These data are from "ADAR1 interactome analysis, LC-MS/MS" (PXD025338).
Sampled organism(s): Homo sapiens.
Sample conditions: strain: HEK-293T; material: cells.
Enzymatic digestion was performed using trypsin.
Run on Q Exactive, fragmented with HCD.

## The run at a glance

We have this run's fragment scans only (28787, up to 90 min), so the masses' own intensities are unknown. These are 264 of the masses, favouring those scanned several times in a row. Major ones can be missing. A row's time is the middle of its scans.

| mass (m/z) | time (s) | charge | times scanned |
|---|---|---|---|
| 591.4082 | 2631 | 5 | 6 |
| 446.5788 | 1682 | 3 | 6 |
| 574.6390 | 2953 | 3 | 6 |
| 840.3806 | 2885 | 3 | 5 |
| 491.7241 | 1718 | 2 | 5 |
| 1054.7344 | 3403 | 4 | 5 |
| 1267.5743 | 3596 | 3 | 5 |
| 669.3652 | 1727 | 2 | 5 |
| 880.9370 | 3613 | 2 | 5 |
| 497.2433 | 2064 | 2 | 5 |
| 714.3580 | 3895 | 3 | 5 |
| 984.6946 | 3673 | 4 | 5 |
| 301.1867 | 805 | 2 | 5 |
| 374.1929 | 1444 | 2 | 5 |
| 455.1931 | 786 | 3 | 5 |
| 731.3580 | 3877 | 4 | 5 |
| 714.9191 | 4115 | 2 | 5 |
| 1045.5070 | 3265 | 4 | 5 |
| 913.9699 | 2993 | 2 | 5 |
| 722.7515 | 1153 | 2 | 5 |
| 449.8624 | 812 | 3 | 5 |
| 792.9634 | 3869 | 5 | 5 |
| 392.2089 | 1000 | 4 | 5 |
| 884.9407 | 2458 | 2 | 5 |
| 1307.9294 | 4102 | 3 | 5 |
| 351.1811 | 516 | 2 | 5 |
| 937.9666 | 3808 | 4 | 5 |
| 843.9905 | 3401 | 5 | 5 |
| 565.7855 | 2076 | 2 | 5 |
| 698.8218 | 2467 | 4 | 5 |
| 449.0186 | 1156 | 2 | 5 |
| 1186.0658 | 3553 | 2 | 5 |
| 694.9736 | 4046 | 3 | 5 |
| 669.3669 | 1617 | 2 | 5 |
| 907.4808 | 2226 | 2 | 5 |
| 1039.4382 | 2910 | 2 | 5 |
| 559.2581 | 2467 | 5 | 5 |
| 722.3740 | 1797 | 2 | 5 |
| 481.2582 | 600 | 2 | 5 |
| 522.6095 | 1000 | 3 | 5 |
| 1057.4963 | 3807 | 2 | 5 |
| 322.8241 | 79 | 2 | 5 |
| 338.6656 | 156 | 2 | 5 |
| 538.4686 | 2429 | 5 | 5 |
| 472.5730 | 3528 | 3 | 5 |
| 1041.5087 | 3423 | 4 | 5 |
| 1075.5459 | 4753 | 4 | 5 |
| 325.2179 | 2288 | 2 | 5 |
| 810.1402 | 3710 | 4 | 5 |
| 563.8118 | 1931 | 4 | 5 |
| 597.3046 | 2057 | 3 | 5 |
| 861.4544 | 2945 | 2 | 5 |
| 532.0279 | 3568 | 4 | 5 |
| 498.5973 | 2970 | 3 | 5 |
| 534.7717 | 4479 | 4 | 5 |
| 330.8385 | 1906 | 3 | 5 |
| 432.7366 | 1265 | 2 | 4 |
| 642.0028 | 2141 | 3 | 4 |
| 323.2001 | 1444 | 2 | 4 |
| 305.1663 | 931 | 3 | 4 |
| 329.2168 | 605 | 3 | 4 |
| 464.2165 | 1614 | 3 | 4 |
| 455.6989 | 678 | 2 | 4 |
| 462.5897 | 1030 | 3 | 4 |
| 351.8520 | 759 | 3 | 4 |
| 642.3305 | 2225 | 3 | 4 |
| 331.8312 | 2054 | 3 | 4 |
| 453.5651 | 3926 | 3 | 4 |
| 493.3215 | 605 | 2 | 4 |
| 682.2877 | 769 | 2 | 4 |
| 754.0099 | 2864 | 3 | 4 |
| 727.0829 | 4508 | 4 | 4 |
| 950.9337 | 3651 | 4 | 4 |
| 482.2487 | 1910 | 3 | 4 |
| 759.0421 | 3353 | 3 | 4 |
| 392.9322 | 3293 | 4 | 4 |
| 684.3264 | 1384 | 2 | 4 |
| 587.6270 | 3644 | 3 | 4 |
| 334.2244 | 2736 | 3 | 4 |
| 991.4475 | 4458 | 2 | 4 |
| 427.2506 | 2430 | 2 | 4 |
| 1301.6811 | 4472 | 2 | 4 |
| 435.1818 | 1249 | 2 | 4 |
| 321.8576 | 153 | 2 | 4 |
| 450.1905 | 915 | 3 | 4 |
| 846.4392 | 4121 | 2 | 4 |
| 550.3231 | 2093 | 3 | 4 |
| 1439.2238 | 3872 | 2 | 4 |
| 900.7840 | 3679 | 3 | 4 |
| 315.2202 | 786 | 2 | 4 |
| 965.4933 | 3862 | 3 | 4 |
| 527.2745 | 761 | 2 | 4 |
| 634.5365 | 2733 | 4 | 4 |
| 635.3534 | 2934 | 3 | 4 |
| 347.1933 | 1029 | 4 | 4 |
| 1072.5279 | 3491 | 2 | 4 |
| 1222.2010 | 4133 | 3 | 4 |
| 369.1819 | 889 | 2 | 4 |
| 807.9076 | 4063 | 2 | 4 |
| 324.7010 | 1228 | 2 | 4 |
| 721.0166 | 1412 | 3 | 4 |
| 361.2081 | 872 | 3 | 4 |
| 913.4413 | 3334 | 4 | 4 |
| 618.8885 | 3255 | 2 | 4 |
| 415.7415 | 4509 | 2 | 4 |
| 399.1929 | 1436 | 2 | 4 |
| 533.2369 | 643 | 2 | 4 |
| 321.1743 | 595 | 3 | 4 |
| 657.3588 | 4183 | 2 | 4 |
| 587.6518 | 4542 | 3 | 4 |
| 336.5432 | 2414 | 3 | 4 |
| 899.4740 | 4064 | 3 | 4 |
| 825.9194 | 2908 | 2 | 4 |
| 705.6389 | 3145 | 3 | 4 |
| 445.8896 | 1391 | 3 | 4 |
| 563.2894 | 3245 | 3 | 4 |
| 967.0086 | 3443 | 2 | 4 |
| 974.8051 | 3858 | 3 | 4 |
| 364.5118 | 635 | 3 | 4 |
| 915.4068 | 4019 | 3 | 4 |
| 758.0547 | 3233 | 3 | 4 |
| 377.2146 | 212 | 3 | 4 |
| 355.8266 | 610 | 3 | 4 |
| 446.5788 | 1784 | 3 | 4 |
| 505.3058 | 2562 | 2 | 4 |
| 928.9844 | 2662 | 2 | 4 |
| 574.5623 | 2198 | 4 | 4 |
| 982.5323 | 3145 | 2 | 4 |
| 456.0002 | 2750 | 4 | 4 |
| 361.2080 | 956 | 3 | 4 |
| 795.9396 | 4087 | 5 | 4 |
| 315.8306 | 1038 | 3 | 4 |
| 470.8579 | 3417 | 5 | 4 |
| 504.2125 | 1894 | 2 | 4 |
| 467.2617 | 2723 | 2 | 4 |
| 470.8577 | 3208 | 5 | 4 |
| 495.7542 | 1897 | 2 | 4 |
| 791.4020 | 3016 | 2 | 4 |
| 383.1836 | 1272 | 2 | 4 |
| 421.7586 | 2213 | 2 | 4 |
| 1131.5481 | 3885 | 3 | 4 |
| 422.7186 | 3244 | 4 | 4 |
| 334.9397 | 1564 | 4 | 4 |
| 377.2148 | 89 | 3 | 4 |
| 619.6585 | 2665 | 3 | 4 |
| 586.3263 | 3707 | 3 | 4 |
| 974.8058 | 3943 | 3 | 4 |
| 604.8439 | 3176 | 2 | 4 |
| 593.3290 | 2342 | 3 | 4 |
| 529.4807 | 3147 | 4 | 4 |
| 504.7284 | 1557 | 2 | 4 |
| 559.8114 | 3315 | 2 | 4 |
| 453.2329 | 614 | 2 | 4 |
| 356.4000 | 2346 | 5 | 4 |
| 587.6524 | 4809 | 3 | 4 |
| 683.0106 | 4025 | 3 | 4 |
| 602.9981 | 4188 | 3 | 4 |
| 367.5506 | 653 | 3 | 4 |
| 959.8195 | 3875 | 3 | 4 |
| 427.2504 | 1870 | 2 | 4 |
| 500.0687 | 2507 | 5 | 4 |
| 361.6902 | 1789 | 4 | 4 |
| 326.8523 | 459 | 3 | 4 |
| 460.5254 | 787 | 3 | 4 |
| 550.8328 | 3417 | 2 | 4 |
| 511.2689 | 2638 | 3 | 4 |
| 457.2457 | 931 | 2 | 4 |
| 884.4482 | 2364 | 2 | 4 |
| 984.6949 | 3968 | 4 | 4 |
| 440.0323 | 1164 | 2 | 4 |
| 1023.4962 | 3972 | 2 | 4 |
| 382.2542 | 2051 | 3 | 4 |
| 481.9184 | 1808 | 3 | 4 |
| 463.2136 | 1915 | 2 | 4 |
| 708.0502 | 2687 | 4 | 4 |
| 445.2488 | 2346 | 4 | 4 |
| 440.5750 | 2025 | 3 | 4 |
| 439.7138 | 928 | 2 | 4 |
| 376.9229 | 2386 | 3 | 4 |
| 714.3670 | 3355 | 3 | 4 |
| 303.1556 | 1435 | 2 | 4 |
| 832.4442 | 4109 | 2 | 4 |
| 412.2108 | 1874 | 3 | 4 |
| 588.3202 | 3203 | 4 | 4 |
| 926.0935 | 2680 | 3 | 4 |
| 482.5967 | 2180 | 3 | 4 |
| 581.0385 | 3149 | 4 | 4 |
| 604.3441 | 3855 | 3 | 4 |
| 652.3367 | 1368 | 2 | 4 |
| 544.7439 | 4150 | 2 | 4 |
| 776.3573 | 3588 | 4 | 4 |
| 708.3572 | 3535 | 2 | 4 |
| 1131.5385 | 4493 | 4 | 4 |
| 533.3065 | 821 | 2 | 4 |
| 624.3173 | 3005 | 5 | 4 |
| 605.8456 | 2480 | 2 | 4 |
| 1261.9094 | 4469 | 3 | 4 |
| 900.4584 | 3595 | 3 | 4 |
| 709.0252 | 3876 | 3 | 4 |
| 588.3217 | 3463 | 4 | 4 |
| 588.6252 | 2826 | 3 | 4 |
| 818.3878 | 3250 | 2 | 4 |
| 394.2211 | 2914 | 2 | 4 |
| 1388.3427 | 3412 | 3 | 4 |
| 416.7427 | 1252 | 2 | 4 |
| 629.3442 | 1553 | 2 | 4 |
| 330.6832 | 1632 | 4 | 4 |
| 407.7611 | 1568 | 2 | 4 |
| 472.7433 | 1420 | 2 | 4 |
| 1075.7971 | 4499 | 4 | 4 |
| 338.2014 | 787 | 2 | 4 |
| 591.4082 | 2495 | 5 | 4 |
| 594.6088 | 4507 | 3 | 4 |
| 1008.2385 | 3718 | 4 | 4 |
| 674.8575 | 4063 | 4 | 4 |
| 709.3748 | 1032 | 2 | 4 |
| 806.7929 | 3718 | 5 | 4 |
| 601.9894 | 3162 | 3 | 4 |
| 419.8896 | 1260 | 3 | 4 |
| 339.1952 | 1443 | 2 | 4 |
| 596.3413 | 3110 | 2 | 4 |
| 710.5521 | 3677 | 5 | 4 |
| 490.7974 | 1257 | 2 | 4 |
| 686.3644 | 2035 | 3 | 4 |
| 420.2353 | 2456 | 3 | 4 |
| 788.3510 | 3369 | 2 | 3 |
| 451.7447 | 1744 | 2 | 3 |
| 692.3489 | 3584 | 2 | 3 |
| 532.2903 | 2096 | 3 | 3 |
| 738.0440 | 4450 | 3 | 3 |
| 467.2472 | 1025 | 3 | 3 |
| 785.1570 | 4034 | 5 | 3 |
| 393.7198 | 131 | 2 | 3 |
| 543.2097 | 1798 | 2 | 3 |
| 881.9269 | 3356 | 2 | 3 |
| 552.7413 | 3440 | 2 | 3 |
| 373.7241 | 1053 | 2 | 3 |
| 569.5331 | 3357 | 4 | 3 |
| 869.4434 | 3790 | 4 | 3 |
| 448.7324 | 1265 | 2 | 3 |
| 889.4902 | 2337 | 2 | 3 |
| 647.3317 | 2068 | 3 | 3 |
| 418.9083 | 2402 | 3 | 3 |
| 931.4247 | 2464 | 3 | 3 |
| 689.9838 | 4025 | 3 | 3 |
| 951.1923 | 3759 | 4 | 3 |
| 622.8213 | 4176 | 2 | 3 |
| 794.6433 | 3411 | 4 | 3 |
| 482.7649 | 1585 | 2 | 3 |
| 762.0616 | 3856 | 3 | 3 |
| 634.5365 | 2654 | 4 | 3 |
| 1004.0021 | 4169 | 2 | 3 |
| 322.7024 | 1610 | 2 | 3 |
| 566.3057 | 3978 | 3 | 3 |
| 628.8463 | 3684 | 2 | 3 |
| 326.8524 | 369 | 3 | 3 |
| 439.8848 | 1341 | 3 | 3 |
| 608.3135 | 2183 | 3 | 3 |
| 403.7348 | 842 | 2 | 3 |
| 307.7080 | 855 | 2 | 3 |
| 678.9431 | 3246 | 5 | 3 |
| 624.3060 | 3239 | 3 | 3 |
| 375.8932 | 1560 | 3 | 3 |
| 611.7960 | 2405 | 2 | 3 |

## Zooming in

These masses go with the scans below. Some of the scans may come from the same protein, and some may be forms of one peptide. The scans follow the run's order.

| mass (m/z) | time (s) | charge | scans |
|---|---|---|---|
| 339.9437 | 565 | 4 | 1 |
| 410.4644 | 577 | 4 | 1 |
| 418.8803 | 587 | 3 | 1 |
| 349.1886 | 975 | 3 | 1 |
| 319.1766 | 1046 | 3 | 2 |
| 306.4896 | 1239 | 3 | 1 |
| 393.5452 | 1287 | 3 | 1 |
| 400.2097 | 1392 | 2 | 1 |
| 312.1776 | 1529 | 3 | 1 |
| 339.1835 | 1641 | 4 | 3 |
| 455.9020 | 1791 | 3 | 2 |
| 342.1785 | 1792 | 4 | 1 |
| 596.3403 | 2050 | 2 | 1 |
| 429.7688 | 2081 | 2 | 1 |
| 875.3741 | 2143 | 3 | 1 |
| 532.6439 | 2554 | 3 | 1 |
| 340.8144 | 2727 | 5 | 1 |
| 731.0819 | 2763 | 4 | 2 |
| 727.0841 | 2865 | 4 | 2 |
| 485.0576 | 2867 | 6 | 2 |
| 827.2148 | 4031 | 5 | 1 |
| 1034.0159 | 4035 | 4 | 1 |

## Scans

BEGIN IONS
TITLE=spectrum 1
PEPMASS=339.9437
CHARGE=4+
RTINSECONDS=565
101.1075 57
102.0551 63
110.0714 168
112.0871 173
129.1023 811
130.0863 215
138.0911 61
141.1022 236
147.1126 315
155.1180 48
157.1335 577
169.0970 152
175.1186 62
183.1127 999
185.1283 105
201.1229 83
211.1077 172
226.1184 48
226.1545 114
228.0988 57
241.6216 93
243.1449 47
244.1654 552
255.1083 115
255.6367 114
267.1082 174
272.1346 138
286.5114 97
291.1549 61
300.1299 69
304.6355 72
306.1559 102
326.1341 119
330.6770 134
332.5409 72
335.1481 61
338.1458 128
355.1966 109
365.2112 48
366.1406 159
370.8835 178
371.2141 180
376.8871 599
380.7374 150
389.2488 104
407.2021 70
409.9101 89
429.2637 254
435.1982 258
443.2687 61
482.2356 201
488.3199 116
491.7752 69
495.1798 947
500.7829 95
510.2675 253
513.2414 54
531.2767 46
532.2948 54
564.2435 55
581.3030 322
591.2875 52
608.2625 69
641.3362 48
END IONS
Candidate sequences: {"EVDRPGSKVNKK": 0.90}
Protein: Large ribosomal subunit protein uL3 (RPL3, P39023)
What each peak is: 147.11 -> y1; 389.25 -> y3; 488.32 -> y4; 380.74 -> y7^2+; 429.26 -> y8^2+; 286.51 -> y8^3+; 376.89 -> y10^3+; 409.91 -> y11^3+; 129.10 -> y1-H2O; 130.09 -> y1-NH3; 211.11 -> b2-H2O; 326.13 -> b3-H2O; 482.24 -> b4-H2O; 241.62 -> b4-H2O^2+; 102.06 -> a1; 201.12 -> a2; 101.11 -> immonium K; 112.09 -> immonium R-NH3

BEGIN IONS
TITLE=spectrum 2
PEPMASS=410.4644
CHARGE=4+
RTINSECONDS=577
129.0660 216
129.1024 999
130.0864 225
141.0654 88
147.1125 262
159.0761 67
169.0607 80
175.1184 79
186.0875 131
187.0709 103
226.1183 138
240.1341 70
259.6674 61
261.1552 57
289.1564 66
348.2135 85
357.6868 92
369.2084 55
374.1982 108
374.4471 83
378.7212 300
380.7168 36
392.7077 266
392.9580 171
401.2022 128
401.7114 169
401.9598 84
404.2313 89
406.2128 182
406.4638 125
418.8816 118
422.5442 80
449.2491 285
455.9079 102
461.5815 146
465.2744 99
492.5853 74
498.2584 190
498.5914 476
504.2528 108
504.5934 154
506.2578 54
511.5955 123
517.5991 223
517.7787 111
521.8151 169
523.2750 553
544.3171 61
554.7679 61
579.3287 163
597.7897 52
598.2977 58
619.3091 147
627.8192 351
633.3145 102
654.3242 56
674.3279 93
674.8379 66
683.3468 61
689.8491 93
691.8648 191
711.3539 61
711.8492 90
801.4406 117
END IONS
Candidate sequences: {"AGQKGYHHRTEINK": 0.75, "AGQKGYHHRTELNK": 0.15}
Leucine and isoleucine cannot be told apart here.
Protein: Large ribosomal subunit protein uL3 (RPL3, P39023) (or a close relative)
What each peak is (best match): 147.11 -> y1; 261.16 -> y2; 380.72 -> y6^2+; 449.25 -> y7^2+; 517.78 -> y8^2+; 627.82 -> y10^2+; 418.88 -> y10^3+; 691.86 -> y11^2+; 461.58 -> y11^3+; 523.28 -> y13^3+; 392.71 -> y13^4+; 129.07 -> b2; 633.31 -> b11^2+; 422.54 -> b11^3+; 689.85 -> b12^2+; 498.26 -> b13^3+; 129.10 -> y1-H2O; 130.09 -> y1-NH3; 619.31 -> y10-NH3^2+; 683.35 -> y11-NH3^2+; 406.21 -> precursor-NH3^4+; 392.96 -> y13^4+ isotope; 406.46 -> precursor-NH3^4+ isotope

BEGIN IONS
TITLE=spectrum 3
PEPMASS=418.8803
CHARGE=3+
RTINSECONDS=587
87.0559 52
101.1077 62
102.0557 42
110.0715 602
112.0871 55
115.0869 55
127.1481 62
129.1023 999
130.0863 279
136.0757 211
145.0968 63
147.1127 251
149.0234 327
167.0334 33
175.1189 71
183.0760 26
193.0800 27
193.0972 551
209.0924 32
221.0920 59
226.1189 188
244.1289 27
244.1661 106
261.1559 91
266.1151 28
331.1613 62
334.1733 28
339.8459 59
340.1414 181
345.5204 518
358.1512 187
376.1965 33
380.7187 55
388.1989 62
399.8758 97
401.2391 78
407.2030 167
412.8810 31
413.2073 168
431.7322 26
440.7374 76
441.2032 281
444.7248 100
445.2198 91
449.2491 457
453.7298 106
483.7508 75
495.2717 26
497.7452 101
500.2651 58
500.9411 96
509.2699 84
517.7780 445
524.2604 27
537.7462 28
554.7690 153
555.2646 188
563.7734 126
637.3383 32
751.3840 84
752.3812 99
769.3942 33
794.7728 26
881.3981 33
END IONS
Candidate sequences: {"GYHHRTEINK": 0.75, "GYHHRTELNK": 0.15}
Leucine and isoleucine cannot be told apart here.
Protein: Large ribosomal subunit protein uL3 (RPL3, P39023) (or a close relative)
What each peak is (best match): 147.11 -> y1; 261.16 -> y2; 380.72 -> y6^2+; 449.25 -> y7^2+; 517.78 -> y8^2+; 345.52 -> y8^3+; 399.88 -> y9^3+; 221.09 -> b2; 358.15 -> b3; 881.40 -> b7; 441.20 -> b7^2+; 497.75 -> b8^2+; 554.77 -> b9^2+; 129.10 -> y1-H2O; 130.09 -> y1-NH3; 244.13 -> y2-NH3; 440.74 -> y7-NH3^2+; 509.27 -> y8-NH3^2+; 340.14 -> b3-H2O; 193.10 -> a2; 412.88 -> precursor-H2O^3+; 413.21 -> precursor-NH3^3+; 524.26 -> internal HRTE; 87.06 -> immonium N; 101.11 -> immonium K; 102.06 -> immonium E; 110.07 -> immonium H; 112.09 -> immonium R-NH3; 136.08 -> immonium Y

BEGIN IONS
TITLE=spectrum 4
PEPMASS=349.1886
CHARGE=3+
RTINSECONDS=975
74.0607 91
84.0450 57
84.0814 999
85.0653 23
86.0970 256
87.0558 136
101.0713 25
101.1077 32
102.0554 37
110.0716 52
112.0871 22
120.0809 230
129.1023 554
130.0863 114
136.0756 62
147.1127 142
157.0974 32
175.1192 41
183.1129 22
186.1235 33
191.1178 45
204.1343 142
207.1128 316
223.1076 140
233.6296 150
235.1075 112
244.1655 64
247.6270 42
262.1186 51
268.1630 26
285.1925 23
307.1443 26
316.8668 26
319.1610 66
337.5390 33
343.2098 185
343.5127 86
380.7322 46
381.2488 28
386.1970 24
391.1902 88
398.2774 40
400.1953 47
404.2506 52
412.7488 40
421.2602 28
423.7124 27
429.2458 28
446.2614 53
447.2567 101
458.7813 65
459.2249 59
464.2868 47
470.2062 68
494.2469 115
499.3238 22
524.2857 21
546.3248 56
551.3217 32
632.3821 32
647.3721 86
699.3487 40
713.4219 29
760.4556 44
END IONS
Candidate sequences: {"KAFTKYC(cam)K": 0.99}
Protein: Large ribosomal subunit protein uL3 (RPL3, P39023)
What each peak is: 147.11 -> y1; 74.06 -> y1^2+; 307.14 -> y2; 470.21 -> y3; 699.35 -> y5; 423.71 -> y6^2+; 129.10 -> y1-H2O; 130.09 -> y1-NH3; 183.11 -> b2-NH3; 101.11 -> a1; 343.51 -> precursor-NH3^3+; 84.08 -> immonium K-NH3; 120.08 -> immonium F; 136.08 -> immonium Y
Probably mixed in: KGVITVKDGK [z=3] - 186.12 -> b2; 204.13 -> y2; 285.19 -> b3; 319.16 -> y3; 398.28 -> b4; 447.26 -> y4; 499.32 -> b5; 546.32 -> y5; 647.37 -> y6; 760.46 -> y7

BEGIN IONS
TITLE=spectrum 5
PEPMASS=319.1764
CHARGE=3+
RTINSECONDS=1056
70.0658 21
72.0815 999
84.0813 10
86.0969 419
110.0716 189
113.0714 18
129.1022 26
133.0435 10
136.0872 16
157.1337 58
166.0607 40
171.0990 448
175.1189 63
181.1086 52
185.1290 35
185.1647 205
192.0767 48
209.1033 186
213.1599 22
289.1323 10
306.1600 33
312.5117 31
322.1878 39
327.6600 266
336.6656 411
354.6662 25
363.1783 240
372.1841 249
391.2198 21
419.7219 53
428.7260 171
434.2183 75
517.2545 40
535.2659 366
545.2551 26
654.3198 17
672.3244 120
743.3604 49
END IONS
Candidate sequences: {"VIAHTQMR": 0.99}
Protein: Large ribosomal subunit protein uL3 (RPL3, P39023)
What each peak is: 175.12 -> y1; 306.16 -> y2; 434.22 -> y3; 535.27 -> y4; 672.32 -> y5; 336.67 -> y5^2+; 743.36 -> y6; 372.18 -> y6^2+; 428.73 -> y7^2+; 213.16 -> b2; 289.13 -> y2-NH3; 517.25 -> y4-H2O; 654.32 -> y5-H2O; 327.66 -> y5-H2O^2+; 363.18 -> y6-H2O^2+; 419.72 -> y7-H2O^2+; 185.16 -> a2; 157.13 -> internal IA-CO; 181.11 -> internal AH-CO; 185.13 -> internal IA; 209.10 -> internal AH; 322.19 -> internal IAH; 72.08 -> immonium V; 86.10 -> immonium L/I; 110.07 -> immonium H

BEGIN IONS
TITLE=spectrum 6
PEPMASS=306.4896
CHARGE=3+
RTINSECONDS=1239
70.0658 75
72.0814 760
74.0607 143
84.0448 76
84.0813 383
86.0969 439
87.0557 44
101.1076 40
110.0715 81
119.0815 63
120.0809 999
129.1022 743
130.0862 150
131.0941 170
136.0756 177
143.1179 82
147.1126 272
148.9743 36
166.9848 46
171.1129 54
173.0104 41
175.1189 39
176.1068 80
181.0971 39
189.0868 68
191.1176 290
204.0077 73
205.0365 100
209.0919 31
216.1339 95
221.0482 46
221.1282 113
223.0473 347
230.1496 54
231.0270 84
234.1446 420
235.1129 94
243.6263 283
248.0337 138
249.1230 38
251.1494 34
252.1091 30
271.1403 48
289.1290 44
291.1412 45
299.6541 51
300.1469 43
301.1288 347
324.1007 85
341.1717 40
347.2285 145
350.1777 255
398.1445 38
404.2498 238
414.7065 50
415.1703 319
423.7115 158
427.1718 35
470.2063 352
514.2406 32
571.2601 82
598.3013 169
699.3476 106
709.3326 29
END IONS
Relative to scan 4, this peptide measures about 128.10 Da lighter. Shared peaks include scan 4's y1, y1^2+, y3, y5 and y6^2+.
Candidate sequences: {"AFTKYC(cam)K": 0.99}
Protein: Large ribosomal subunit protein uL3 (RPL3, P39023)
What each peak is: 147.11 -> y1; 74.06 -> y1^2+; 470.21 -> y3; 598.30 -> y4; 299.65 -> y4^2+; 699.35 -> y5; 350.18 -> y5^2+; 423.71 -> y6^2+; 129.10 -> y1-H2O; 130.09 -> y1-NH3; 291.14 -> y4-NH3^2+; 341.17 -> y5-H2O^2+; 414.71 -> y6-H2O^2+; 191.12 -> a2; 84.08 -> immonium K-NH3; 101.11 -> immonium K; 120.08 -> immonium F; 136.08 -> immonium Y

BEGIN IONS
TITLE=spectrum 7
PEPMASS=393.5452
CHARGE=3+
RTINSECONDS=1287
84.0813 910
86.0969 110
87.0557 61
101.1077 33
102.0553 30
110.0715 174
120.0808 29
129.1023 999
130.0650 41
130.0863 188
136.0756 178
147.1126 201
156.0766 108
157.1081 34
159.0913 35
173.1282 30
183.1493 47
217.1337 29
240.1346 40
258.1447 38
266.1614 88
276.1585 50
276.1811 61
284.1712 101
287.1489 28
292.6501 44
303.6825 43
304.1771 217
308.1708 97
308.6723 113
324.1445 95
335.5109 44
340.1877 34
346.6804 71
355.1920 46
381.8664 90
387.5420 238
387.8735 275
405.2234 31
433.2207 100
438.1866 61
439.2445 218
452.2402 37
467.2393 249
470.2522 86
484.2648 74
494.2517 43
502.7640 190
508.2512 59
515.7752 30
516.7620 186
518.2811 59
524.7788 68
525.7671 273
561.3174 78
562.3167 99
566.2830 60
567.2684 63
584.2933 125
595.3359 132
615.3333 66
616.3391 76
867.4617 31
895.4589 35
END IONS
Candidate sequences: {"RFYKNWHK": 0.99}
Protein: Large ribosomal subunit protein uL3 (RPL3, P39023)
What each peak is: 147.11 -> y1; 284.17 -> y2; 470.25 -> y3; 584.29 -> y4; 292.65 -> y4^2+; 304.18 -> b2; 467.24 -> b3; 595.34 -> b4; 355.19 -> b5^2+; 895.46 -> b6; 516.76 -> b7^2+; 129.10 -> y1-H2O; 130.09 -> y1-NH3; 266.16 -> y2-H2O; 452.24 -> y3-H2O; 566.28 -> y4-H2O; 567.27 -> y4-NH3; 287.15 -> b2-NH3; 346.68 -> b5-NH3^2+; 508.25 -> b7-NH3^2+; 276.18 -> a2; 439.24 -> a3; 867.46 -> a6; 387.54 -> precursor-H2O^3+; 387.87 -> precursor-NH3^3+; 324.14 -> internal WH; 438.19 -> internal NWH; 84.08 -> immonium K-NH3; 87.06 -> immonium N; 101.11 -> immonium K; 110.07 -> immonium H; 120.08 -> immonium F; 136.08 -> immonium Y; 159.09 -> immonium W
Probably mixed in: RFEKPLEEK [z=3] - 433.22 -> b3; 518.28 -> y4; 561.32 -> b4; 615.33 -> y5

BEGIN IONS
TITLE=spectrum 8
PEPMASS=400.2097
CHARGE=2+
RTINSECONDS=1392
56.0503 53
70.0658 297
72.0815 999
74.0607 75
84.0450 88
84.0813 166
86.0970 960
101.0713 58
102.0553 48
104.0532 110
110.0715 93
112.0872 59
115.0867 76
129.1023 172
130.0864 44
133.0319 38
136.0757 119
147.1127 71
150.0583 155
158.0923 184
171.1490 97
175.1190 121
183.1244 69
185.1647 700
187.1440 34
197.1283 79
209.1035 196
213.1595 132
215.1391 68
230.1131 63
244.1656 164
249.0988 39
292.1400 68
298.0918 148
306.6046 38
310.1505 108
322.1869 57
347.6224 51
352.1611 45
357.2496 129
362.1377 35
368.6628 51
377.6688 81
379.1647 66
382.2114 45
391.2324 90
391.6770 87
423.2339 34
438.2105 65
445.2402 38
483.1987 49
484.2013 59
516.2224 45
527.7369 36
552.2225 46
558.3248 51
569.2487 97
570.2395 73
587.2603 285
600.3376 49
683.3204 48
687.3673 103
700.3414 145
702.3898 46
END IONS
Against scan 5, the neutral mass is about 156.10 Da lighter. Shared peaks include that scan's b2. Shifted by that mass: that scan's y2 to 150.06 (y1 here), y4 to 379.16 (y3 here), y5 to 516.22 (y4 here), y6 to 587.26 (y5 here).
Candidate sequences: {"VIAHTQM": 0.98}
Protein: Large ribosomal subunit protein uL3 (RPL3, P39023)
What each peak is: 150.06 -> y1; 379.16 -> y3; 516.22 -> y4; 587.26 -> y5; 700.34 -> y6; 213.16 -> b2; 362.14 -> y3-NH3; 569.25 -> y5-H2O; 570.24 -> y5-NH3; 683.32 -> y6-NH3; 185.16 -> a2; 209.10 -> internal AH; 230.11 -> internal TQ; 292.14 -> internal AHT-H2O; 310.15 -> internal AHT; 322.19 -> internal IAH; 423.23 -> internal IAHT; 438.21 -> internal AHTQ; 72.08 -> immonium V; 74.06 -> immonium T; 84.05 -> immonium Q-NH3; 86.10 -> immonium L/I; 101.07 -> immonium Q; 104.05 -> immonium M; 110.07 -> immonium H

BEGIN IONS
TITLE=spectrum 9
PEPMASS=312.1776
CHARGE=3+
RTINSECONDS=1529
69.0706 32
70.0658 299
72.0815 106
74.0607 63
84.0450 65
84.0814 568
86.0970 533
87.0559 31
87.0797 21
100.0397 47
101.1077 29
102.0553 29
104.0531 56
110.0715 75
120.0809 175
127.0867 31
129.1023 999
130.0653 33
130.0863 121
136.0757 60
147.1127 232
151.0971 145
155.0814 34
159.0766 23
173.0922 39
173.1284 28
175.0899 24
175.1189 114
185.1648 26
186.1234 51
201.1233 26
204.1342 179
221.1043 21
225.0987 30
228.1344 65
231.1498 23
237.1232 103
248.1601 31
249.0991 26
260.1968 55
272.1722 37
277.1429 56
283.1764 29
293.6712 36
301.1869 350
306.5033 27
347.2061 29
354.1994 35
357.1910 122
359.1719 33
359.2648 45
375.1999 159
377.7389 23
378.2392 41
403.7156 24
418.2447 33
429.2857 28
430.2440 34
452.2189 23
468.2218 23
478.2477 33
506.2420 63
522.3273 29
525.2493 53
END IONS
Candidate sequences: {"(ac)-GKFMKPGK": 0.99}
Protein: Large ribosomal subunit protein eL27 (RPL27, P61353)
What each peak is: 147.11 -> y1; 74.06 -> y1^2+; 204.13 -> y2; 301.19 -> y3; 151.10 -> y3^2+; 429.29 -> y4; 354.20 -> y6^2+; 418.24 -> y7^2+; 100.04 -> b1; 228.13 -> b2; 375.20 -> b3; 506.24 -> b4; 129.10 -> y1-H2O; 130.09 -> y1-NH3; 186.12 -> y2-H2O; 283.18 -> y3-H2O; 357.19 -> b3-H2O; 347.21 -> a3; 478.25 -> a4; 306.50 -> precursor-NH3^3+; 70.07 -> immonium P; 84.08 -> immonium K-NH3; 101.11 -> immonium K; 104.05 -> immonium M; 120.08 -> immonium F

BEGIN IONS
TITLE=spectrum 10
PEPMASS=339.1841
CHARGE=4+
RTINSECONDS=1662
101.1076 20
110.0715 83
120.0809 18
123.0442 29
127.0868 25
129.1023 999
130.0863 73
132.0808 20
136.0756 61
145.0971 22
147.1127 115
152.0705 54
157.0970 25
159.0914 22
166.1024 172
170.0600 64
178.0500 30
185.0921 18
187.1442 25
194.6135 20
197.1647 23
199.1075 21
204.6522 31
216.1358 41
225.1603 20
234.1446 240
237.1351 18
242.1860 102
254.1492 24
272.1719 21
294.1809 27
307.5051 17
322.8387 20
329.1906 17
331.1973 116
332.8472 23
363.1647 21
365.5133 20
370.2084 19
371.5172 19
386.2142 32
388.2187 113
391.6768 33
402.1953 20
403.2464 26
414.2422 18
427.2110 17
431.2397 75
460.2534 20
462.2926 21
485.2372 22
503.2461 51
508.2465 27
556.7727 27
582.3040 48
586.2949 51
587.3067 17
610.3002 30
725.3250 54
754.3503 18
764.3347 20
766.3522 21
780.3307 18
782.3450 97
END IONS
Candidate sequences: unassigned

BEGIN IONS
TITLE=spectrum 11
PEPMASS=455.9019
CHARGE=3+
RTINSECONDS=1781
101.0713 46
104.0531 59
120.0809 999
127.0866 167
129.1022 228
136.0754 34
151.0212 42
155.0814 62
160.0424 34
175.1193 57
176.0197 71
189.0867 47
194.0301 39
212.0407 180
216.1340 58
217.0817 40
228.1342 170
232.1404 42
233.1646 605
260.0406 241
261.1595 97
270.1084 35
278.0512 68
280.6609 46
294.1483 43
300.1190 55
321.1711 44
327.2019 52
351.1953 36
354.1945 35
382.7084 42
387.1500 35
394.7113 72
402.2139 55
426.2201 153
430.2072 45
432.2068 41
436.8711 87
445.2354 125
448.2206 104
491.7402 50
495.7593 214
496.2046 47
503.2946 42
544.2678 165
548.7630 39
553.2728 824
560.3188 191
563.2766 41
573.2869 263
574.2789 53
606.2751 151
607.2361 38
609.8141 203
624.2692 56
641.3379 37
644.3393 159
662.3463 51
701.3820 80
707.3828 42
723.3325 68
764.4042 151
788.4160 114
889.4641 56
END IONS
Candidate sequences: {"FIDTTSKFGHGR": 0.99}
Protein: Large ribosomal subunit protein uL3 (RPL3, P39023) (or a close relative)
What each peak is: 175.12 -> y1; 232.14 -> y2; 426.22 -> y4; 573.29 -> y5; 701.38 -> y6; 351.20 -> y6^2+; 788.42 -> y7; 394.71 -> y7^2+; 889.46 -> y8; 445.24 -> y8^2+; 495.76 -> y9^2+; 553.27 -> y10^2+; 609.81 -> y11^2+; 261.16 -> b2; 544.27 -> y10-H2O^2+; 233.16 -> a2; 189.09 -> internal TS; 216.13 -> internal SK; 217.08 -> internal DT; 120.08 -> immonium F
Probably mixed in: GPDNSMGFGAERK [z=3] - 155.08 -> b2; 270.11 -> b3; 503.29 -> y4; 560.32 -> y5; 707.38 -> y6; 764.40 -> y7

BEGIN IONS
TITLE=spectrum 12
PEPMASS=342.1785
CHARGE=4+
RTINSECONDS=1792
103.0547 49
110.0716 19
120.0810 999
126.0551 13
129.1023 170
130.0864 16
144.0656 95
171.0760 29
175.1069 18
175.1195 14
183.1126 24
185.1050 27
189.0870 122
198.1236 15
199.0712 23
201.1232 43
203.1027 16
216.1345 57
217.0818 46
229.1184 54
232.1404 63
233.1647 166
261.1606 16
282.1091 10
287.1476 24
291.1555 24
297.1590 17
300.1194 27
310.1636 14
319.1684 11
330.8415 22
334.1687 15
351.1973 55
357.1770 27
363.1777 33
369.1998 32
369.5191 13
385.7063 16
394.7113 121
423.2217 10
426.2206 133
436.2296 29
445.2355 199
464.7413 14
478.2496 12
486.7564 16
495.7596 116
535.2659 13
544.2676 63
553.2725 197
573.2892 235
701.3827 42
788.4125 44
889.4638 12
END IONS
The same neutral mass as scan 11, at another charge and at about the same time. Recurring here: that scan's y6, y6^2+, y7, y7^2+, y8, y8^2+, y9^2+ and y10^2+.
Candidate sequences: {"FIDTTSKFGHGR": 0.99}
Protein: Large ribosomal subunit protein uL3 (RPL3, P39023) (or a close relative)
What each peak is: 175.12 -> y1; 232.14 -> y2; 369.20 -> y3; 185.11 -> y3^2+; 426.22 -> y4; 573.29 -> y5; 287.15 -> y5^2+; 701.38 -> y6; 351.20 -> y6^2+; 788.41 -> y7; 394.71 -> y7^2+; 889.46 -> y8; 445.24 -> y8^2+; 297.16 -> y8^3+; 495.76 -> y9^2+; 330.84 -> y9^3+; 553.27 -> y10^2+; 261.16 -> b2; 385.71 -> y7-H2O^2+; 436.23 -> y8-H2O^2+; 486.76 -> y9-H2O^2+; 544.27 -> y10-H2O^2+; 233.16 -> a2; 171.08 -> internal TS-H2O; 175.11 -> internal TT-CO; 189.09 -> internal TS; 198.12 -> internal SK-H2O; 199.07 -> internal DT-H2O; 201.12 -> internal ID-CO; 203.10 -> internal TT; 216.13 -> internal SK; 217.08 -> internal DT; 229.12 -> internal ID; 110.07 -> immonium H; 120.08 -> immonium F

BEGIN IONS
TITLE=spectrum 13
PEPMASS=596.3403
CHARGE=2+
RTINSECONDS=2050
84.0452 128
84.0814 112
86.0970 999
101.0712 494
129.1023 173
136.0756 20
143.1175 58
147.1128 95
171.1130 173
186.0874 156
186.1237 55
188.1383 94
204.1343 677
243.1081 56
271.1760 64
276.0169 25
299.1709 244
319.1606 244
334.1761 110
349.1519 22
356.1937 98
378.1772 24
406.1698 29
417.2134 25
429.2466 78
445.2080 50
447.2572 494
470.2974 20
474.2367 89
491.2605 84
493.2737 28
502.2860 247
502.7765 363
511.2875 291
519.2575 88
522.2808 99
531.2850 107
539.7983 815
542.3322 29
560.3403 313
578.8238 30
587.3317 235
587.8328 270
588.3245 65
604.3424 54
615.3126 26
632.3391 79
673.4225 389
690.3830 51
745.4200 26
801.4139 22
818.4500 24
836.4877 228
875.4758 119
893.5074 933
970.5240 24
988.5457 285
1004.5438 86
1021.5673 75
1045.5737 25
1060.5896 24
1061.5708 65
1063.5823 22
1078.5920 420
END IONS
Candidate sequences: {"IGQGYLIKDGK": 0.99}
Protein: Large ribosomal subunit protein uL3 (RPL3, P39023)
What each peak is: 147.11 -> y1; 204.13 -> y2; 319.16 -> y3; 447.26 -> y4; 560.34 -> y5; 673.42 -> y6; 836.49 -> y7; 893.51 -> y8; 1021.57 -> y9; 511.29 -> y9^2+; 1078.59 -> y10; 539.80 -> y10^2+; 171.11 -> b2; 299.17 -> b3; 356.19 -> b4; 519.26 -> b5; 632.34 -> b6; 745.42 -> b7; 988.55 -> b9; 1045.57 -> b10; 129.10 -> y1-H2O; 186.12 -> y2-H2O; 429.25 -> y4-H2O; 542.33 -> y5-H2O; 1004.54 -> y9-NH3; 502.29 -> y9-H2O^2+; 502.78 -> y9-NH3^2+; 1060.59 -> y10-H2O; 1061.57 -> y10-NH3; 531.29 -> y10-NH3^2+; 615.31 -> b6-NH3; 143.12 -> a2; 271.18 -> a3; 491.26 -> a5; 604.34 -> a6; 587.33 -> precursor-H2O^2+; 587.83 -> precursor-NH3^2+; 186.09 -> internal GQ; 243.11 -> internal GQG; 334.18 -> internal GYL; 349.15 -> internal QGY; 406.17 -> internal GQGY; 470.30 -> internal LIKD; 84.05 -> immonium Q-NH3; 84.08 -> immonium K-NH3; 86.10 -> immonium L/I; 101.07 -> immonium Q; 136.08 -> immonium Y

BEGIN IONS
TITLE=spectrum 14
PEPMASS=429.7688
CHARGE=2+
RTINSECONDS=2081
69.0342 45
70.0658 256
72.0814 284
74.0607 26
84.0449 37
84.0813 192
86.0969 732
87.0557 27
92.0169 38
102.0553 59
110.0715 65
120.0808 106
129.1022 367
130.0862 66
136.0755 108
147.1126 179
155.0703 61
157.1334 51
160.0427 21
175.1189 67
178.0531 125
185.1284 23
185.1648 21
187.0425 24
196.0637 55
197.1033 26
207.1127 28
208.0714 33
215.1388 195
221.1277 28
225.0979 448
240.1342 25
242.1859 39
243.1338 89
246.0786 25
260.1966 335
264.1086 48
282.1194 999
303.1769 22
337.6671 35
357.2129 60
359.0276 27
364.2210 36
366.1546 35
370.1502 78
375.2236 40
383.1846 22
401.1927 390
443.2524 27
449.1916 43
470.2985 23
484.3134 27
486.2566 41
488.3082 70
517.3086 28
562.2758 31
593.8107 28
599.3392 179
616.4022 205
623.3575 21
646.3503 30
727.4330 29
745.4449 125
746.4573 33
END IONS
Candidate sequences: {"LEKIDLK": 0.90, "IEKLDIK": 0.10}
Leucine and isoleucine cannot be told apart here.
Protein: Large ribosomal subunit protein uL3 (RPL3, P39023) (or a close relative)
What each peak is (best match): 147.11 -> y1; 260.20 -> y2; 375.22 -> y3; 488.31 -> y4; 616.40 -> y5; 745.44 -> y6; 243.13 -> b2; 484.31 -> b4; 599.34 -> b5; 129.10 -> y1-H2O; 130.09 -> y1-NH3; 242.19 -> y2-H2O; 357.21 -> y3-H2O; 470.30 -> y4-H2O; 727.43 -> y6-H2O; 364.22 -> y6-H2O^2+; 215.14 -> a2; 486.26 -> internal EKID; 84.04 -> immonium E-H2O; 84.08 -> immonium K-NH3; 86.10 -> immonium L/I; 102.06 -> immonium E

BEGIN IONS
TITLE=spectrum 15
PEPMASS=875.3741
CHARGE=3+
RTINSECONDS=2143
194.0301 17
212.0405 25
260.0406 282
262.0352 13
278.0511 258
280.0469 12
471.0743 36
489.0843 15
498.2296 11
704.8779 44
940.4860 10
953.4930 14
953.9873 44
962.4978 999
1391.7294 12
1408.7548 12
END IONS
Candidate sequences: no reliable match

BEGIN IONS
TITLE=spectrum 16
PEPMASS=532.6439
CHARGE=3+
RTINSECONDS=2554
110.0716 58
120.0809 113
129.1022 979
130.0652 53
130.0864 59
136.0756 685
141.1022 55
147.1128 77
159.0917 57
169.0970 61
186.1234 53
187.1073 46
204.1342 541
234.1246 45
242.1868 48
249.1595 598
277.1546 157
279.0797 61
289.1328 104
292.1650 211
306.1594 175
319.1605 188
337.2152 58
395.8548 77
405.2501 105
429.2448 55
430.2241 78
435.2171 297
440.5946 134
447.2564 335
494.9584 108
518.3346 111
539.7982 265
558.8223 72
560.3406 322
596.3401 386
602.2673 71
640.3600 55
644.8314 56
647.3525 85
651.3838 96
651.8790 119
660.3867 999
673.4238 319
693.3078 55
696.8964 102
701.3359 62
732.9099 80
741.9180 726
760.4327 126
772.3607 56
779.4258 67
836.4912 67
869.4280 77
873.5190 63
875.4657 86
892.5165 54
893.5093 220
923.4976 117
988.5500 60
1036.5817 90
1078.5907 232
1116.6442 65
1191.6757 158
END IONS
Relative to scan 13, this peptide measures about 404.24 Da heavier. Shared peaks include scan 13's y3, y4, y5, y6, y7, y8, y10 and y10^2+. Shifted by that mass: that scan's b4 to 760.43 (b7 here), b5 to 923.50 (b8 here), b6 to 1036.58 (b9 here).
Candidate sequences: {"IYKIGQGYLIKDGK": 0.99}
Protein: Large ribosomal subunit protein uL3 (RPL3, P39023)
What each peak is: 147.11 -> y1; 204.13 -> y2; 319.16 -> y3; 447.26 -> y4; 560.34 -> y5; 673.42 -> y6; 337.22 -> y6^2+; 836.49 -> y7; 893.51 -> y8; 1078.59 -> y10; 539.80 -> y10^2+; 1191.68 -> y11; 596.34 -> y11^2+; 660.39 -> y12^2+; 440.59 -> y12^3+; 741.92 -> y13^2+; 277.15 -> b2; 405.25 -> b3; 518.33 -> b4; 760.43 -> b7; 923.50 -> b8; 1036.58 -> b9; 696.90 -> b12^2+; 129.10 -> y1-H2O; 130.09 -> y1-NH3; 186.12 -> y2-H2O; 187.11 -> y2-NH3; 429.24 -> y4-H2O; 651.38 -> y12-H2O^2+; 651.88 -> y12-NH3^2+; 732.91 -> y13-H2O^2+; 249.16 -> a2; 242.19 -> internal KI; 292.17 -> internal YK; 136.08 -> immonium Y

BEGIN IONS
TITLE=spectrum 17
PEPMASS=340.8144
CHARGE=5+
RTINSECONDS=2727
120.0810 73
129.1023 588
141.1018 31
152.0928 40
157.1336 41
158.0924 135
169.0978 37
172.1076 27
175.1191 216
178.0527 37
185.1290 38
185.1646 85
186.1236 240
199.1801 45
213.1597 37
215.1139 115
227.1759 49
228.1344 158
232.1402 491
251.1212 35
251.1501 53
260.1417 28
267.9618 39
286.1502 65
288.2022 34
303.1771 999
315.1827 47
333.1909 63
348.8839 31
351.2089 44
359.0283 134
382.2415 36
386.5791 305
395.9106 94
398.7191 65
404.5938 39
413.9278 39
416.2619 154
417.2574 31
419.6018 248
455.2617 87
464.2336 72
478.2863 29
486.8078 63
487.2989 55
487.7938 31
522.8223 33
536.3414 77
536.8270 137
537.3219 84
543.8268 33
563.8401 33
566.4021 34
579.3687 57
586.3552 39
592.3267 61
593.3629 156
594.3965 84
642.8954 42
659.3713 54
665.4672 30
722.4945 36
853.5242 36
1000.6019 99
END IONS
Candidate sequences: {"GKFMKPGKVVLVLAGR": 0.99}
Protein: Large ribosomal subunit protein eL27 (RPL27, P61353)
What each peak is: 175.12 -> y1; 232.14 -> y2; 303.18 -> y3; 152.09 -> y3^2+; 416.26 -> y4; 186.12 -> b2; 333.19 -> b3; 464.23 -> b4; 592.33 -> b5; 593.36 -> b11^2+; 395.91 -> b11^3+; 642.90 -> b12^2+; 158.09 -> y1-NH3; 215.11 -> y2-NH3; 286.15 -> y3-NH3; 169.10 -> b2-NH3; 315.18 -> b3-H2O; 157.13 -> internal LA-CO; 185.13 -> internal LA; 185.16 -> internal VL-CO; 213.16 -> internal VL; 260.14 -> internal MK; 594.40 -> internal PGKVVL; 120.08 -> immonium F

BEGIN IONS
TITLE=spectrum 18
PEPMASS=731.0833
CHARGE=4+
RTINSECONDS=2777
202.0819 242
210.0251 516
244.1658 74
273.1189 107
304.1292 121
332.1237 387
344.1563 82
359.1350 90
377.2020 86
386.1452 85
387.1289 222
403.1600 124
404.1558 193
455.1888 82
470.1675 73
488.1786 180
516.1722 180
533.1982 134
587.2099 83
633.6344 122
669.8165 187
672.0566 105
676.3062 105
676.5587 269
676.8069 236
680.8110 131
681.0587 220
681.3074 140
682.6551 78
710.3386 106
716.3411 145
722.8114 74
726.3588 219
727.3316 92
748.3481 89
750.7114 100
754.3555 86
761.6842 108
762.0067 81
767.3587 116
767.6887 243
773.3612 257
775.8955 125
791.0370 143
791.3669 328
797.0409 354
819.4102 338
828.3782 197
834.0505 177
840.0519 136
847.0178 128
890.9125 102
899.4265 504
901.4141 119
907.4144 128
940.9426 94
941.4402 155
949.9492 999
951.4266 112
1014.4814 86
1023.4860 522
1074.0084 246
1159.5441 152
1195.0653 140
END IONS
Candidate sequences: {"SNW(ox)EAGNTFTC(cam)SVLHEGLHNHHTEK": 0.90}
What each peak is: 377.20 -> y3; 669.82 -> y11^2+; 726.36 -> y12^2+; 775.90 -> y13^2+; 819.41 -> y14^2+; 899.43 -> y15^2+; 949.95 -> y16^2+; 633.63 -> y16^3+; 1023.49 -> y17^2+; 682.66 -> y17^3+; 1074.01 -> y18^2+; 716.34 -> y18^3+; 754.36 -> y19^3+; 1159.54 -> y20^2+; 773.36 -> y20^3+; 1195.07 -> y21^2+; 797.04 -> y21^3+; 840.05 -> y22^3+; 907.41 -> y23^3+; 680.81 -> y23^4+; 202.08 -> b2; 404.16 -> b3; 533.20 -> b4; 890.91 -> y15-NH3^2+; 940.94 -> y16-H2O^2+; 941.44 -> y16-NH3^2+; 1014.48 -> y17-H2O^2+; 386.15 -> b3-H2O; 387.13 -> b3-NH3; 516.17 -> b4-NH3; 587.21 -> b5-NH3; 273.12 -> internal GNT; 304.13 -> internal W(ox)E-CO; 332.12 -> internal W(ox)E; 344.16 -> internal AGNT; 403.16 -> internal W(ox)EA; 681.06 -> y23^4+ isotope; 681.31 -> y23^4+ 2nd isotope

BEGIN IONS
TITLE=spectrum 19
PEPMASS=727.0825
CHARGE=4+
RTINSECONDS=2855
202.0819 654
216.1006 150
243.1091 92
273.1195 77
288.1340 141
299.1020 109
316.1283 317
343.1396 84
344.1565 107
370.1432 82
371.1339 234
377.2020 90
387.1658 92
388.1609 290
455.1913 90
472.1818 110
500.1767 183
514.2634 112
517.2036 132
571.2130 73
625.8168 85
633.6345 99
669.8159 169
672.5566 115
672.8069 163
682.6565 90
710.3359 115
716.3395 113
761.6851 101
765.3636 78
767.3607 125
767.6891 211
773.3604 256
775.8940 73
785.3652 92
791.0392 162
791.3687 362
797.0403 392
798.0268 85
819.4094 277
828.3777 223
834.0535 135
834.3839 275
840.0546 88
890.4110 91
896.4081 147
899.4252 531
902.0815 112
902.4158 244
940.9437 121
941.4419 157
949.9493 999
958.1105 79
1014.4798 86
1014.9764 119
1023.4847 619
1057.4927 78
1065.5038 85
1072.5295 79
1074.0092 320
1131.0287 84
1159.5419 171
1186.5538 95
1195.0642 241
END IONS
Against scan 18, the neutral mass is about 16.00 Da lighter. The peaks in common include scan 18's y17^3+, y18^2+, y18^3+, y20^2+, y20^3+, y21^2+, y21^3+ and y22^3+. Shifted by that mass, divided by the ion's charge: that scan's b3 to 388.16, b4 to 517.20, y23^3+ to 902.08.
Candidate sequences: {"SNWEAGNTFTC(cam)SVLHEGLHNHHTEK": 0.99}
What each peak is: 377.20 -> y3; 514.26 -> y4; 765.36 -> y6; 902.42 -> y7; 1072.53 -> y9; 669.82 -> y11^2+; 775.89 -> y13^2+; 819.41 -> y14^2+; 899.43 -> y15^2+; 949.95 -> y16^2+; 633.63 -> y16^3+; 1023.48 -> y17^2+; 682.66 -> y17^3+; 1074.01 -> y18^2+; 716.34 -> y18^3+; 1131.03 -> y19^2+; 1159.54 -> y20^2+; 773.36 -> y20^3+; 1195.06 -> y21^2+; 797.04 -> y21^3+; 840.05 -> y22^3+; 902.08 -> y23^3+; 202.08 -> b2; 388.16 -> b3; 517.20 -> b4; 798.03 -> b21^3+; 940.94 -> y16-H2O^2+; 941.44 -> y16-NH3^2+; 1014.48 -> y17-H2O^2+; 1014.98 -> y17-NH3^2+; 1186.55 -> y21-NH3^2+; 371.13 -> b3-NH3; 500.18 -> b4-NH3; 571.21 -> b5-NH3; 243.11 -> internal AGN; 273.12 -> internal GNT; 288.13 -> internal WE-CO; 316.13 -> internal WE; 344.16 -> internal AGNT; 387.17 -> internal WEA

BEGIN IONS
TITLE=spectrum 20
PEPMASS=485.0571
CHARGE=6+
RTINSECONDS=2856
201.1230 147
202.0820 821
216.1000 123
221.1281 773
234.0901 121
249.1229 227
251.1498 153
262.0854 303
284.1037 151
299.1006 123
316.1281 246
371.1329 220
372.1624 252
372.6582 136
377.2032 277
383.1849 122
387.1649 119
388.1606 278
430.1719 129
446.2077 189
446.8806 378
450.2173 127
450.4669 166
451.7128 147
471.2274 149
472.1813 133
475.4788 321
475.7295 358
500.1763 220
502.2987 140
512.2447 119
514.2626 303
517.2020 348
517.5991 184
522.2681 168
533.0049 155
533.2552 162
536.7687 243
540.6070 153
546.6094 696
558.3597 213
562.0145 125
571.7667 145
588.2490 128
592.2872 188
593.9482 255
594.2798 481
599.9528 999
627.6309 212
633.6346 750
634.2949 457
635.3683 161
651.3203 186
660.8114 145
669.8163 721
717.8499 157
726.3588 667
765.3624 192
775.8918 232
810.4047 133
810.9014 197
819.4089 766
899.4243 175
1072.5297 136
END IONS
The same neutral mass as scan 19, in a different charge state and at about the same time. Recurring here: that scan's y4, y6, y9, y11^2+, y13^2+, y14^2+, y15^2+ and y16^3+.
Candidate sequences: {"SNWEAGNTFTC(cam)SVLHEGLHNHHTEK": 0.99}
What each peak is: 377.20 -> y3; 514.26 -> y4; 651.32 -> y5; 765.36 -> y6; 383.18 -> y6^2+; 451.71 -> y7^2+; 1072.53 -> y9; 536.77 -> y9^2+; 669.82 -> y11^2+; 446.88 -> y11^3+; 726.36 -> y12^2+; 775.89 -> y13^2+; 517.60 -> y13^3+; 819.41 -> y14^2+; 546.61 -> y14^3+; 899.42 -> y15^2+; 599.95 -> y15^3+; 633.63 -> y16^3+; 202.08 -> b2; 388.16 -> b3; 517.20 -> b4; 249.12 -> y4-NH3^2+; 634.29 -> y5-NH3; 592.29 -> y10-H2O^2+; 660.81 -> y11-H2O^2+; 717.85 -> y12-NH3^2+; 810.40 -> y14-H2O^2+; 810.90 -> y14-NH3^2+; 371.13 -> b3-NH3; 500.18 -> b4-NH3; 234.09 -> internal TC(cam)-CO; 251.15 -> internal LH; 262.09 -> internal TC(cam); 316.13 -> internal WE; 387.16 -> internal WEA; 430.17 -> internal NWE

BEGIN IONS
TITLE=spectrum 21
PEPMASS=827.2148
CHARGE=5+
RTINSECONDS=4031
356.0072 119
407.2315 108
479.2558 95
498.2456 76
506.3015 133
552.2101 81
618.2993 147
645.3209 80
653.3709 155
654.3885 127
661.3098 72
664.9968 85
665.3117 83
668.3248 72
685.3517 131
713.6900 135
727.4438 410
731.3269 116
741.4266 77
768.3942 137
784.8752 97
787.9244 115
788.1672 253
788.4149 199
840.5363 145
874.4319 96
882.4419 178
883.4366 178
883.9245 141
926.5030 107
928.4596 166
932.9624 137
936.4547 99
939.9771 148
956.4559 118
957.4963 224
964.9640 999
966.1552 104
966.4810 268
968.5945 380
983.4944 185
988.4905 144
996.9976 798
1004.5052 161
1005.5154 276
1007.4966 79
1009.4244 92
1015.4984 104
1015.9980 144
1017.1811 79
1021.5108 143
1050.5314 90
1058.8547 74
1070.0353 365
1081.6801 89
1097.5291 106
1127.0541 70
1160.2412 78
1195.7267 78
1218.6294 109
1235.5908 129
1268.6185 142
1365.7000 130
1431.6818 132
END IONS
Candidate sequences: {"LIKNNASTDYDLSDKSINPLGGFVHYGEVTNDFVM(ox)LK at M+1": 0.99}
Protein: Large ribosomal subunit protein uL3 (RPL3, P39023)
What each peak is: 407.23 -> y3; 506.30 -> y4; 653.37 -> y5; 768.39 -> y6; 882.44 -> y7; 983.49 -> y8; 1268.62 -> y11; 1431.68 -> y12; 784.88 -> y13^2+; 936.45 -> y16^2+; 964.96 -> y17^2+; 1021.51 -> y18^2+; 1070.04 -> y19^2+; 713.69 -> y19^3+; 1127.05 -> y20^2+; 928.46 -> y25^3+; 966.16 -> y26^3+; 1004.51 -> y27^3+; 1058.85 -> y28^3+; 654.39 -> b6; 741.43 -> b7; 957.50 -> b9; 479.26 -> b9^2+; 1235.59 -> b11; 618.30 -> b11^2+; 883.44 -> b16^2+; 939.98 -> b17^2+; 997.00 -> b18^2+; 665.00 -> b18^3+; 1017.18 -> b28^3+; 1160.24 -> b32^3+; 932.96 -> y17-CH4SO^2+; 956.46 -> y17-NH3^2+; 874.43 -> b16-H2O^2+; 988.49 -> b18-NH3^2+; 966.48 -> y26^3+ isotope

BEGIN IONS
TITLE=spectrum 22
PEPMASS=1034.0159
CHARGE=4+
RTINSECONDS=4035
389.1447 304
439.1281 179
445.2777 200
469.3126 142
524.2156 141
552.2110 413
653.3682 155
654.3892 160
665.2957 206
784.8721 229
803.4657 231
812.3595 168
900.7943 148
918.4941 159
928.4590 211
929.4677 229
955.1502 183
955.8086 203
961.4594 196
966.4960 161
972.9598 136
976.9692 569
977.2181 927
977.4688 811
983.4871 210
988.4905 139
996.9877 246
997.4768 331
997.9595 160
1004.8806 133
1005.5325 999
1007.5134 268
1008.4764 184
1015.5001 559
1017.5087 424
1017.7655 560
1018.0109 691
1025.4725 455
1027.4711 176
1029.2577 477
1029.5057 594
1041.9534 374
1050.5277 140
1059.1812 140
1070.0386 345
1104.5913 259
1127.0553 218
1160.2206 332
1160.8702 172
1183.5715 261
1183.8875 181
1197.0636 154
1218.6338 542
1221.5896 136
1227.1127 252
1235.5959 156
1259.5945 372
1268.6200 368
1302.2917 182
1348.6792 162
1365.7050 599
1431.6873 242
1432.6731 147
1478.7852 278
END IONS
Candidate sequences: {"LIKNNASTDYDLSDKSINPLGGFVHYGEVTNDFVM(ox)LK at M+2": 0.90}
Protein: Large ribosomal subunit protein uL3 (RPL3, P39023)
What each peak is: 653.37 -> y5; 983.49 -> y8; 1268.62 -> y11; 1431.69 -> y12; 784.87 -> y13^2+; 1070.04 -> y19^2+; 1127.06 -> y20^2+; 1227.11 -> y22^2+; 928.46 -> y25^3+; 1183.57 -> y32^3+; 1221.59 -> y33^3+; 1259.59 -> y34^3+; 1302.29 -> y35^3+; 976.97 -> y35^4+; 469.31 -> b4; 654.39 -> b6; 1235.60 -> b11; 1348.68 -> b12; 996.99 -> b18^2+; 900.79 -> b25^3+; 955.15 -> b26^3+; 1160.22 -> b32^3+; 988.49 -> b18-NH3^2+; 1029.26 -> precursor-NH3^4+; 977.22 -> y35^4+ isotope; 977.47 -> y35^4+ 2nd isotope; 1029.51 -> precursor-NH3^4+ isotope

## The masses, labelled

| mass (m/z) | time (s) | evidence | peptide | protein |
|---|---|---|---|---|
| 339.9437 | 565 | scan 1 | EVDRPGSKVNKK | RPL3 |
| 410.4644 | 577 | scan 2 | AGQKGYHHRTEINK (I or L uncertain) | RPL3 (or a close relative) |
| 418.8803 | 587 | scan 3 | GYHHRTEINK (I or L uncertain) | RPL3 (or a close relative) |
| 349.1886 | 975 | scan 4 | KAFTKYC(cam)K | RPL3 |
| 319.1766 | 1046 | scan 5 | VIAHTQMR | RPL3 |
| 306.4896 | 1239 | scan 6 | AFTKYC(cam)K | RPL3 |
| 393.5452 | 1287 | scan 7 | RFYKNWHK | RPL3 |
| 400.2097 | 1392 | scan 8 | VIAHTQM | RPL3 |
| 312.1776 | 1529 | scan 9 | (ac)-GKFMKPGK | RPL27 |
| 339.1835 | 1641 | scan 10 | not assigned | - |
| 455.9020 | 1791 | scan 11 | FIDTTSKFGHGR | RPL3 (or a close relative) |
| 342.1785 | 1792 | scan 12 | FIDTTSKFGHGR | RPL3 (or a close relative) |
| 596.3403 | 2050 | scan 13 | IGQGYLIKDGK | RPL3 |
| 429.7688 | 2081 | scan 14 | LEKIDLK | RPL3 (or a close relative) |
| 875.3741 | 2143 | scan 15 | not assigned | - |
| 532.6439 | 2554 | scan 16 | IYKIGQGYLIKDGK | RPL3 |
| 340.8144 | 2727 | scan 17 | GKFMKPGKVVLVLAGR | RPL27 |
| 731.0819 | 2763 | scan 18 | SNW(ox)EAGNTFTC(cam)SVLHEGLHNHHTEK | - |
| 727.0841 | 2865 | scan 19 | SNWEAGNTFTC(cam)SVLHEGLHNHHTEK | - |
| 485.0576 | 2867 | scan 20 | SNWEAGNTFTC(cam)SVLHEGLHNHHTEK | - |
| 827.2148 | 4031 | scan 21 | LIKNNASTDYDLSDKSINPLGGFVHYGEVTNDFVM(ox)LK at M+1 | RPL3 |
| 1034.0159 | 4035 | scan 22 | LIKNNASTDYDLSDKSINPLGGFVHYGEVTNDFVM(ox)LK at M+2 | RPL3 |

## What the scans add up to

- Scans 1, 2, 3, 4, 5, 6, 7, 8, 11, 12, 13, 14, 16, 21 and 22: 13 peptides of Large ribosomal subunit protein uL3 (RPL3, P39023). These scans cover residues 59-70, 117-124, 128-135, 162-169, 269-282, 284-334 and 360-378 of its 403 residues. 4 of the peptides could also come from a close relative.
- Scans 9 and 17: 2 peptides of Large ribosomal subunit protein eL27 (RPL27, P61353). These scans cover residues 2-17 of its 136 residues.